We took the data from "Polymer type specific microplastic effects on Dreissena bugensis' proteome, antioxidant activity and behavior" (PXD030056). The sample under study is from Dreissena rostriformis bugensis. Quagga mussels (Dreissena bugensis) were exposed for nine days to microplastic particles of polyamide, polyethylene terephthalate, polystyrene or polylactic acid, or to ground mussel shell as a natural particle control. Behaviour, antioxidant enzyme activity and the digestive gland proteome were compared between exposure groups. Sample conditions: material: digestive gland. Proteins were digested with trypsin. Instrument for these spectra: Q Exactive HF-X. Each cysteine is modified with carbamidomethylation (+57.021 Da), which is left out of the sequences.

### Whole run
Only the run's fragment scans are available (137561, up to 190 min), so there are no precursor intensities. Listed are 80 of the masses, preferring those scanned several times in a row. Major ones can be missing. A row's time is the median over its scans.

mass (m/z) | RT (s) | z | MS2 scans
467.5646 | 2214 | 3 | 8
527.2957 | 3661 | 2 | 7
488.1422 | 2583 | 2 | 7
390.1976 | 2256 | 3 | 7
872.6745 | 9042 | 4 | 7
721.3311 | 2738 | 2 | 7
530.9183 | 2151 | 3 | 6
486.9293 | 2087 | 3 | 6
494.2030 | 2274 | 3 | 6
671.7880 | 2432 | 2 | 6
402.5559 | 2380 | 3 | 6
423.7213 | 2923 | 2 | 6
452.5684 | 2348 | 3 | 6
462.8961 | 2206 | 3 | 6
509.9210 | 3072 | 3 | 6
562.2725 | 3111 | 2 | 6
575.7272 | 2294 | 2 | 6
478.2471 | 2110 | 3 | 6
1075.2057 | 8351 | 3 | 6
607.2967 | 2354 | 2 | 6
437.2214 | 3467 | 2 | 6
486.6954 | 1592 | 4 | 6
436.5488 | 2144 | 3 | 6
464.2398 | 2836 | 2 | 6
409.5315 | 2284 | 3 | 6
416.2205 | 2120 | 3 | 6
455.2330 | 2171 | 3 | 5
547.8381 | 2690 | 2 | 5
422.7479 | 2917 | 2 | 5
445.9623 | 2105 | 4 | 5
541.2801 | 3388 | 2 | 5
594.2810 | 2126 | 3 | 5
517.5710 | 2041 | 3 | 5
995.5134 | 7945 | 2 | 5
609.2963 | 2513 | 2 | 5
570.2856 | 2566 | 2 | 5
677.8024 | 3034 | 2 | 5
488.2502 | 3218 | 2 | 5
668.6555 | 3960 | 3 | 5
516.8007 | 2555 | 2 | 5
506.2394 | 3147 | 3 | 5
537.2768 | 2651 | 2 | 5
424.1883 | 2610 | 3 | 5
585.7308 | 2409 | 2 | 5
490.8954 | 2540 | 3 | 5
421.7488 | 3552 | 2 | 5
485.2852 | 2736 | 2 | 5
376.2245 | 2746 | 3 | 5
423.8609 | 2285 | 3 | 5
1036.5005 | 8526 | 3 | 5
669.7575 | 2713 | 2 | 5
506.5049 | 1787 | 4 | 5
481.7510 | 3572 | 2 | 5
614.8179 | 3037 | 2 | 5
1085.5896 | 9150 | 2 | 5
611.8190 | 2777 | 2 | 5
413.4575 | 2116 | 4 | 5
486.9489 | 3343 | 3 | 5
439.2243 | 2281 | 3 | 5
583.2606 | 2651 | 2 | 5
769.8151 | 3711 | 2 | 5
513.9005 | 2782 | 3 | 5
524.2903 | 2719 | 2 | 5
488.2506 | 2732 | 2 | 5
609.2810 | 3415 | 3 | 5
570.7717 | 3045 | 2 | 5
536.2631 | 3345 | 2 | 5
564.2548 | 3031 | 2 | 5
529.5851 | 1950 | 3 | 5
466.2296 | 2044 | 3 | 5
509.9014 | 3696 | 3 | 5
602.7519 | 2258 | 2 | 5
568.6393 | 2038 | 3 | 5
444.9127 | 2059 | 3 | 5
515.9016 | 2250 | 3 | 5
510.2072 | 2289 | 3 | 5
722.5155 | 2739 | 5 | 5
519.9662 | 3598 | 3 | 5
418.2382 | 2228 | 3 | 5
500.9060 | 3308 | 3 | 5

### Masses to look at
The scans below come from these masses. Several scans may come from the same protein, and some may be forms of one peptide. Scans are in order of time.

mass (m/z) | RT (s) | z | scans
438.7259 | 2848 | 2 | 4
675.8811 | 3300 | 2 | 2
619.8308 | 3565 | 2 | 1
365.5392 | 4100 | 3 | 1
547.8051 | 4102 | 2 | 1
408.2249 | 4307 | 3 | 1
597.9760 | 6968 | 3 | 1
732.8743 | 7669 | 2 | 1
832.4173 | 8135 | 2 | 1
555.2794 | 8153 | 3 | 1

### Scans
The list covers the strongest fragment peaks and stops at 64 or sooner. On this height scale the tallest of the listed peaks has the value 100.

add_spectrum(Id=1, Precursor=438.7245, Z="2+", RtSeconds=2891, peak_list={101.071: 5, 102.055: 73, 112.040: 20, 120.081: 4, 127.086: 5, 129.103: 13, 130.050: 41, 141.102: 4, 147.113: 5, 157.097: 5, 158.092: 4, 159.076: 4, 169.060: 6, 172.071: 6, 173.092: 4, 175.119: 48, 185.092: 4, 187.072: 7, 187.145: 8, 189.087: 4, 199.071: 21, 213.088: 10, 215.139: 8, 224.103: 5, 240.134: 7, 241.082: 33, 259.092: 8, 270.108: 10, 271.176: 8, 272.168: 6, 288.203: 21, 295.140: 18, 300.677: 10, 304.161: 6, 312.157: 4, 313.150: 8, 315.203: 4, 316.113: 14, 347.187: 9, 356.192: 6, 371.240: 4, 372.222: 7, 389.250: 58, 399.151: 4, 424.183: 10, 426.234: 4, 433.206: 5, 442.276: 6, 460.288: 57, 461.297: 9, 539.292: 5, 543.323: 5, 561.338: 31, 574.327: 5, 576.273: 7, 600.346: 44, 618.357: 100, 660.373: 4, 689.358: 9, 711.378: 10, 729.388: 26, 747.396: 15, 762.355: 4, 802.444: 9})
Putative peptide: (ac)-SEGTATIR
Probability: 99%
Other candidates: none
Fragment assignments: 102.055 (a1), 130.050 (b1), 158.092 (y1-NH3), 159.076 (int. GT), 169.060 (int. EG-H2O), 173.092 (int. TA), 175.119 (y1), 187.072 (int. EG), 187.145 (int. TI-CO), 215.139 (int. TI), 241.082 (b2-H2O), 259.092 (b2), 271.176 (y2-NH3), 272.168 (y5-H2O 2+), 288.203 (y2), 300.677 (y6-H2O 2+), 316.113 (b3), 371.240 (y3-H2O), 372.222 (y3-NH3), 389.250 (y3), 399.151 (b4-H2O), 442.276 (y4-H2O), 460.288 (y4), 543.323 (y5-H2O), 561.338 (y5), 600.346 (y6-H2O), 618.357 (y6), 729.388 (y7-H2O), 747.396 (y7)

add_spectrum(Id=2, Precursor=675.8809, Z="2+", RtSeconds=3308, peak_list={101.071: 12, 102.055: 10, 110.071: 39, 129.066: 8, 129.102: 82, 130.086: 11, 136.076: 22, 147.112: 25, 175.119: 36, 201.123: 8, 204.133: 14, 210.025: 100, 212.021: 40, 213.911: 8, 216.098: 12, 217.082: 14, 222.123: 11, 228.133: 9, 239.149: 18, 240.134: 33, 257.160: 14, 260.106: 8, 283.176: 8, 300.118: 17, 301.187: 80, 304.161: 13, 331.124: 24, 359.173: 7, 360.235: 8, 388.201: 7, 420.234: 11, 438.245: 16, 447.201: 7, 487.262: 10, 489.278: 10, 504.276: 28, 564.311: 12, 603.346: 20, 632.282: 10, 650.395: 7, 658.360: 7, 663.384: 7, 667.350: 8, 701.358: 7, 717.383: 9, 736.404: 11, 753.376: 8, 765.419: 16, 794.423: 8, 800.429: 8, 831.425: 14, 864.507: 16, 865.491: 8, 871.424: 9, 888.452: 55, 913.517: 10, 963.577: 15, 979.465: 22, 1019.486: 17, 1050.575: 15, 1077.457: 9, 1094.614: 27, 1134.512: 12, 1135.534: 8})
Putative peptide: KQMVVDVLHPGK
Probability: 99%
Other candidates: none
Fragment assignments: 101.071 (imm(Q)), 110.071 (imm(H)), 129.102 (y1-H2O), 130.086 (y1-NH3), 147.112 (y1), 204.133 (y2), 239.149 (b2-H2O), 240.134 (b2-NH3), 257.160 (b2), 283.176 (y3-H2O), 301.187 (y3), 359.173 (int. QMV), 388.201 (b3), 420.234 (y4-H2O), 438.245 (y4), 487.262 (b4), 650.395 (y6), 701.358 (b6), 765.419 (y7), 800.429 (b7), 864.507 (y8), 913.517 (b8), 963.577 (y9), 1050.575 (b9), 1094.614 (y10)

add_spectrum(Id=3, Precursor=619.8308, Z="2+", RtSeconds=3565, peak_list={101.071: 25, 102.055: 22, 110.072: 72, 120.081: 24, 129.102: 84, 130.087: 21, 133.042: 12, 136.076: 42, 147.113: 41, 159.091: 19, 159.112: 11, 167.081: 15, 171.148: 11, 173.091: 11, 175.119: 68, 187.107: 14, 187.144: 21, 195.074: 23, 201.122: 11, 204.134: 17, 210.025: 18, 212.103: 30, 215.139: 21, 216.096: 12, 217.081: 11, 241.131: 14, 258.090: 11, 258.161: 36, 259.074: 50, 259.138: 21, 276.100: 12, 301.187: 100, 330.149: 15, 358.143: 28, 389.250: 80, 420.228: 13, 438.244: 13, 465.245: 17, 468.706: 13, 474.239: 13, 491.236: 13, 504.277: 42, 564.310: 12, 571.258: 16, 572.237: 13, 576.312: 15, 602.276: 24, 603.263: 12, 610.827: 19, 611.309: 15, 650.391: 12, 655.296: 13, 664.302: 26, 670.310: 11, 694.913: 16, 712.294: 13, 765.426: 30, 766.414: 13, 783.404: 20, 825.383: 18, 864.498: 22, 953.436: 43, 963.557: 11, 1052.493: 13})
Relative to scan 2, the neutral mass is about 112.10 Da lighter. The peaks in common include that scan's y1, y2, y3, y4, y6, y7, y8 and y9. Shifted by that mass: that scan's b3 to 276.100 (b2 here).
Putative peptide: QM(ox)VVDVLHPGK
Probability: 99%
Other candidates: none
Fragment assignments: 101.071 (a1), 110.072 (imm(H)), 129.102 (y1-H2O), 130.087 (y1-NH3), 147.113 (y1), 187.107 (y2-NH3), 204.134 (y2), 212.103 (b2-CH4SO), 258.090 (b2-H2O), 259.074 (b2-NH3), 276.100 (b2), 301.187 (y3), 358.143 (b3-NH3), 438.244 (y4), 465.245 (int. DVLH), 474.239 (b4), 571.258 (b5-H2O), 572.237 (b5-NH3), 610.827 (p-H2O 2+), 611.309 (p-NH3 2+), 650.391 (y6), 670.310 (b6-H2O), 765.426 (y7), 783.404 (b7-H2O), 864.498 (y8), 963.557 (y9)

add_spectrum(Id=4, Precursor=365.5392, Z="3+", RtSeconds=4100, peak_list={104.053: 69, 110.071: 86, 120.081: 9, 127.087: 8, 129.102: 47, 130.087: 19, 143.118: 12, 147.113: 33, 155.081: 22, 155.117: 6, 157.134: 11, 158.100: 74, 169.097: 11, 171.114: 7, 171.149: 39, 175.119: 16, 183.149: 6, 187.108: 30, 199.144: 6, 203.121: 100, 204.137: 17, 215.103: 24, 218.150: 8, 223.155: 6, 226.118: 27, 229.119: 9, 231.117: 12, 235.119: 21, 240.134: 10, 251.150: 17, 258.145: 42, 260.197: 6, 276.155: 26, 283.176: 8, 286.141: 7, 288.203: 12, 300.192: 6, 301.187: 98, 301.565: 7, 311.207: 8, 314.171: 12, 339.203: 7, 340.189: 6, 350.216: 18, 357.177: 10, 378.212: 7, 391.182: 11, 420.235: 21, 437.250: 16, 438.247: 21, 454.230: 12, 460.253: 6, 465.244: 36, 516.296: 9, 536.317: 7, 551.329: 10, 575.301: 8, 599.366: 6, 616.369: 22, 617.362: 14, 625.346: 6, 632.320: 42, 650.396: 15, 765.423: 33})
Against scan 2, this peptide measures about 256.15 Da lighter. Recurring here: that scan's y1, y2, y3, y4, y6 and y7. Moved by the same mass: scan 2's b4 to 231.117 (b2 here).
Putative peptide: MVVDVLHPGK
Probability: 99%
Other candidates: none
Fragment assignments: 104.053 (imm(M)), 110.071 (imm(H)), 127.087 (int. PG-CO), 129.102 (y1-H2O), 130.087 (y1-NH3), 147.113 (y1), 155.081 (int. PG), 171.149 (int. VV-CO), 187.108 (y2-NH3), 199.144 (int. VV), 203.121 (a2), 204.137 (y2), 215.103 (int. VD), 223.155 (int. LH-CO), 231.117 (b2), 235.119 (int. HP), 251.150 (int. LH), 283.176 (y3-H2O), 301.187 (y3), 314.171 (int. VVD), 350.216 (int. VLH), 420.235 (y4-H2O), 438.247 (y4), 465.244 (int. DVLH), 551.329 (y5), 650.396 (y6), 765.423 (y7)

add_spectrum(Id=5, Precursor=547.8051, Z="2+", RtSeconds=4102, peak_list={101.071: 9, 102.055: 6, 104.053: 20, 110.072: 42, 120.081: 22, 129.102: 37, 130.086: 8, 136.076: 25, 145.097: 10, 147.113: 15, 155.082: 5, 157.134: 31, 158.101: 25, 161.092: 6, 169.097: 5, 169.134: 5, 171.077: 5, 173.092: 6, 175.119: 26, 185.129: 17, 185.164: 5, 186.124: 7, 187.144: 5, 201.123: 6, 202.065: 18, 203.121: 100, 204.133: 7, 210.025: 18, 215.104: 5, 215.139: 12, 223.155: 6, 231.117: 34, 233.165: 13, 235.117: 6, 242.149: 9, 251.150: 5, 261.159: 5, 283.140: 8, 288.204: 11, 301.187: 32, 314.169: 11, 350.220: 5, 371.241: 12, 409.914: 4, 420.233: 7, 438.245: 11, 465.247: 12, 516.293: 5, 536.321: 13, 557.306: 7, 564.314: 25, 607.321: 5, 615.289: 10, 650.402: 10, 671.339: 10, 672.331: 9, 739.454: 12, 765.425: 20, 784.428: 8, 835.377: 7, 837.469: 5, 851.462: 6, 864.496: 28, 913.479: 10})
The same neutral mass as scan 4, in a different charge state and at about the same time. Recurring here: scan 4's b2, y1, y2, y3, y4, y6 and y7.
Putative peptide: MVVDVLHPGK
Probability: 99%
Other candidates: none
Fragment assignments: 104.053 (imm(M)), 110.072 (imm(H)), 129.102 (y1-H2O), 130.086 (y1-NH3), 147.113 (y1), 186.124 (y2-H2O), 203.121 (a2), 204.133 (y2), 231.117 (b2), 301.187 (y3), 314.169 (int. VVD), 350.220 (int. VLH), 420.233 (y4-H2O), 438.245 (y4), 465.247 (int. DVLH), 650.402 (y6), 765.425 (y7), 864.496 (y8)

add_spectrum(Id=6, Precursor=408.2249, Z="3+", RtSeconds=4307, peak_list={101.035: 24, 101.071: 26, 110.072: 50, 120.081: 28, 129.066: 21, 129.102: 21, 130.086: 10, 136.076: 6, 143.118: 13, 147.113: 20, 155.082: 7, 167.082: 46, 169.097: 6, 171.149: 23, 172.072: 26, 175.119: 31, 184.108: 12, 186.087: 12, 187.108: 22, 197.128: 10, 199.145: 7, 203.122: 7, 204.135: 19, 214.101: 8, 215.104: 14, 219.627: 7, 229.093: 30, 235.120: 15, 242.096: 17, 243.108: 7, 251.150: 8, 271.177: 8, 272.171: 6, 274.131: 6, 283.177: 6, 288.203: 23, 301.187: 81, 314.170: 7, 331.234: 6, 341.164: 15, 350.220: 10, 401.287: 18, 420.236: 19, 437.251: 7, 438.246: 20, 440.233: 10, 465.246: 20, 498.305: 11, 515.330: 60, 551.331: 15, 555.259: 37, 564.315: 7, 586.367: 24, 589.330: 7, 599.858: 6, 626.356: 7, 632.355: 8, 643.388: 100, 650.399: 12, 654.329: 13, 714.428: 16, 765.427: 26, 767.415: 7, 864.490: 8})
Compared with scan 3, the neutral mass is about 15.99 Da lighter. Shared peaks include scan 3's y1, y2, y3, y4, y6, y7 and y8.
Putative peptide: QMVVDVLHPGK
Probability: 99%
Other candidates: none
Fragment assignments: 101.071 (a1), 110.072 (imm(H)), 129.102 (y1-H2O), 130.086 (y1-NH3), 147.113 (y1), 187.108 (y2-NH3), 204.135 (y2), 219.627 (y4 2+), 242.096 (b2-H2O), 283.177 (y3-H2O), 301.187 (y3), 314.170 (int. VVD), 341.164 (b3-H2O), 350.220 (int. VLH), 420.236 (y4-H2O), 438.246 (y4), 440.233 (b4-H2O), 465.246 (int. DVLH), 551.331 (y5), 555.259 (b5-H2O), 650.399 (y6), 654.329 (b6-H2O), 765.427 (y7), 767.415 (b7-H2O), 864.490 (y8)

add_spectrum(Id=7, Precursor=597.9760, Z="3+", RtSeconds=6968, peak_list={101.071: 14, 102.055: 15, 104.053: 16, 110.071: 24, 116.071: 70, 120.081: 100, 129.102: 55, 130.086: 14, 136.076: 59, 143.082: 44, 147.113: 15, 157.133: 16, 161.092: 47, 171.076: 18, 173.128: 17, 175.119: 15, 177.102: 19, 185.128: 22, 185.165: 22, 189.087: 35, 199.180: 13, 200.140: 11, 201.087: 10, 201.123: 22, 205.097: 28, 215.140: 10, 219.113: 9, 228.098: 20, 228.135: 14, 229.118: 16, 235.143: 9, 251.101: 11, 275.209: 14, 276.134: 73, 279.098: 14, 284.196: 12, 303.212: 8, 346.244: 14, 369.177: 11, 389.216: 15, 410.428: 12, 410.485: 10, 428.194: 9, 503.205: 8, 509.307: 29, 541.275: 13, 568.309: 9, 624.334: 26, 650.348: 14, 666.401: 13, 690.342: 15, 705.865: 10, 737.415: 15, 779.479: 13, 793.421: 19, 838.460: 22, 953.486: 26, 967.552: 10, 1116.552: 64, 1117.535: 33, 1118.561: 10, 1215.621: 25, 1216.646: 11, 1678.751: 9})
Putative peptide: STGFALVYDTLDYAKK
Probability: 99%
Other candidates: none
Fragment assignments: 120.081 (imm(F)), 129.102 (y1-H2O), 130.086 (y1-NH3), 136.076 (imm(Y)), 147.113 (y1), 157.133 (int. AL-CO), 161.092 (a2), 171.076 (b2-H2O), 177.102 (int. GF-CO), 185.128 (int. AL), 189.087 (b2), 200.140 (int. AK), 201.123 (int. LD-CO), 205.097 (int. GF), 215.140 (int. TL), 219.113 (int. FA), 228.098 (b3-H2O), 229.118 (int. LD), 251.101 (int. YD-CO), 275.209 (y2), 276.134 (int. GFA), 279.098 (int. YD), 284.196 (int. ALV), 346.244 (y3), 389.216 (int. GFAL), 509.307 (y4), 624.334 (y5), 737.415 (y6), 793.421 (y14-H2O 2+), 838.460 (y7), 953.486 (y8), 1116.552 (y9), 1215.621 (y10)

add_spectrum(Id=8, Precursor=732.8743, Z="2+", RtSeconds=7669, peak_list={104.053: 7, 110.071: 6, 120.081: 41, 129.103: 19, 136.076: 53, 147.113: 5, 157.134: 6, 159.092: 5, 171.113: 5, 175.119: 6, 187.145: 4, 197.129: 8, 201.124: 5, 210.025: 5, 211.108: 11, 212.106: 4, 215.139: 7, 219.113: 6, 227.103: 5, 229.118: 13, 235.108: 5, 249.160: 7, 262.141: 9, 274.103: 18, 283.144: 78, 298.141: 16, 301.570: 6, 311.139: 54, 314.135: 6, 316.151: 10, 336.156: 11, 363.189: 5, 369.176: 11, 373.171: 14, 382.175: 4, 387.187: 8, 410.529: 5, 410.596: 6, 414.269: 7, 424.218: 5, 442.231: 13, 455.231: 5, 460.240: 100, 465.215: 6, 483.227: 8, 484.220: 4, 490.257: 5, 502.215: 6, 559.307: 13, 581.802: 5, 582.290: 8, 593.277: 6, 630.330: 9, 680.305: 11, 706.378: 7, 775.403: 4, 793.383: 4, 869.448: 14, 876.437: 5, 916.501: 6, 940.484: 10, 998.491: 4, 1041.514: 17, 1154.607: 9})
Putative peptide: FYITAYFVPTDK
Probability: 99%
Other candidates: none
Fragment assignments: 120.081 (imm(F)), 129.103 (y1-H2O), 136.076 (imm(Y)), 147.113 (y1), 187.145 (int. IT-CO), 197.129 (int. VP), 215.139 (int. IT), 235.108 (int. AY), 262.141 (y2), 283.144 (a2), 311.139 (b2), 314.135 (int. PTD), 336.156 (int. TAY), 363.189 (y3), 382.175 (int. AYF), 424.218 (b3), 442.231 (y4-H2O), 460.240 (y4), 483.227 (int. TAYF), 559.307 (y5), 706.378 (y6), 869.448 (y7), 940.484 (y8), 1041.514 (y9), 1154.607 (y10)

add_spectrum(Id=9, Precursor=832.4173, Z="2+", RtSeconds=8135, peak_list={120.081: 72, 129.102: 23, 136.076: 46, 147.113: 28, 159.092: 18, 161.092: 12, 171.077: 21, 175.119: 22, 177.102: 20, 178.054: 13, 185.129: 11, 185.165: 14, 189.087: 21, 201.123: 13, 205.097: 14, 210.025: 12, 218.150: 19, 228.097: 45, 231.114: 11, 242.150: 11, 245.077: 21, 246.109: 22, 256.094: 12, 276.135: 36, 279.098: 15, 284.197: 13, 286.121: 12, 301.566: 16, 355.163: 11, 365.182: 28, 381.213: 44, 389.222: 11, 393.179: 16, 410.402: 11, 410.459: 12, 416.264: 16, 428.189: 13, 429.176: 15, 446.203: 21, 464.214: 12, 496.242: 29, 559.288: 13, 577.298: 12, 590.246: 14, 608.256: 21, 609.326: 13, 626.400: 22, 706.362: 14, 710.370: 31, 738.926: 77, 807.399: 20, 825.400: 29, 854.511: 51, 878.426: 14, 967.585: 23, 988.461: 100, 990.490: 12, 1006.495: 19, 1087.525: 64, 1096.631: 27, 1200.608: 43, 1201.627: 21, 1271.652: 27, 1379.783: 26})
Relative to scan 7, the neutral mass is about 128.09 Da lighter. Recurring here: scan 7's b2 and y1. Moved by the same mass: scan 7's y4 to 381.213 (y3 here), y5 to 496.242 (y4 here), y6 to 609.326 (y5 here), y7 to 710.370 (y6 here), y8 to 825.400 (y7 here).
Putative peptide: STGFALVYDTLDYAK
Probability: 99%
Other candidates: none
Fragment assignments: 120.081 (imm(F)), 129.102 (y1-H2O), 136.076 (imm(Y)), 147.113 (y1), 161.092 (a2), 171.077 (b2-H2O), 177.102 (int. GF-CO), 185.129 (int. AL), 189.087 (b2), 201.123 (y2-NH3), 205.097 (int. GF), 218.150 (y2), 228.097 (b3-H2O), 246.109 (b3), 276.135 (int. GFA), 279.098 (int. YD), 284.197 (int. ALV), 365.182 (a4), 381.213 (y3), 393.179 (b4), 446.203 (b5-H2O), 464.214 (b5), 496.242 (y4), 559.288 (b6-H2O), 577.298 (b6), 609.326 (y5), 710.370 (y6), 825.400 (y7), 988.461 (y8), 1087.525 (y9), 1200.608 (y10), 1271.652 (y11)

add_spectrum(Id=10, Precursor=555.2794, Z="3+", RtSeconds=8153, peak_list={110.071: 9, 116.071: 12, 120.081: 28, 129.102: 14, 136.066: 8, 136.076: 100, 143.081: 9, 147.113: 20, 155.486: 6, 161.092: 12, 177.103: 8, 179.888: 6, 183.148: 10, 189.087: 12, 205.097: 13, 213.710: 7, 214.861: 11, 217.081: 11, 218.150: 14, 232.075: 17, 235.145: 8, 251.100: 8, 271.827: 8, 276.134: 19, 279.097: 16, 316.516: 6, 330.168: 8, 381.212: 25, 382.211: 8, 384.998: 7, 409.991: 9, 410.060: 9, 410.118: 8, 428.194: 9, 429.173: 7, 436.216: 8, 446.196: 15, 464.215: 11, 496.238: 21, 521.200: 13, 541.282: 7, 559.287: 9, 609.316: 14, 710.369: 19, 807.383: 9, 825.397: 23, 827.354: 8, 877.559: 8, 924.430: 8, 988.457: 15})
Same neutral mass as scan 9, at another charge and at about the same time. Recurring here: scan 9's y1, y2, y3, y4, y5, y6, y7 and y8.
Putative peptide: STGFALVYDTLDYAK
Probability: 99%
Other candidates: none
Fragment assignments: 120.081 (imm(F)), 129.102 (y1-H2O), 136.076 (imm(Y)), 147.113 (y1), 161.092 (a2), 177.103 (int. GF-CO), 189.087 (b2), 205.097 (int. GF), 217.081 (int. DT), 218.150 (y2), 251.100 (int. YD-CO), 276.134 (int. GFA), 279.097 (int. YD), 330.168 (int. DTL), 381.212 (y3), 436.216 (a5), 446.196 (b5-H2O), 464.215 (b5), 496.238 (y4), 559.287 (b6-H2O), 609.316 (y5), 710.369 (y6), 807.383 (y7-H2O), 825.397 (y7), 988.457 (y8)

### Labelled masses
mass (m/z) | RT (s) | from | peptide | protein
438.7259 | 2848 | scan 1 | (ac)-SEGTATIR | 40S ribosomal protein S24 (A0A9D4RCD6)
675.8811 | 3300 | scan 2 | KQMVVDVLHPGK | 40S ribosomal protein S24 (A0A9D4RCD6)
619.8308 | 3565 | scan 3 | QM(ox)VVDVLHPGK | 40S ribosomal protein S24 (A0A9D4RCD6)
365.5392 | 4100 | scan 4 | MVVDVLHPGK | 40S ribosomal protein S24 (A0A9D4RCD6)
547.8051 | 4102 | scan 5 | MVVDVLHPGK | 40S ribosomal protein S24 (A0A9D4RCD6)
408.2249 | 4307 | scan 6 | QMVVDVLHPGK | 40S ribosomal protein S24 (A0A9D4RCD6)
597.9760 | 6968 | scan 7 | STGFALVYDTLDYAKK | 40S ribosomal protein S24 (A0A9D4RCD6)
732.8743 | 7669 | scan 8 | FYITAYFVPTDK | Uncharacterized protein (A0A9D4IUM8)
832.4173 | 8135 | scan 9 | STGFALVYDTLDYAK | 40S ribosomal protein S24 (A0A9D4RCD6)
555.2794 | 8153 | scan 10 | STGFALVYDTLDYAK | 40S ribosomal protein S24 (A0A9D4RCD6)

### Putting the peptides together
- Scans 1, 2, 3, 4, 5, 6, 7, 9 and 10: 6 peptides of 40S ribosomal protein S24 (DPMN_024520, A0A9D4RCD6, Dreissena polymorpha). These scans cover residues 2-9, 22-33 and 70-85 of its 135 residues.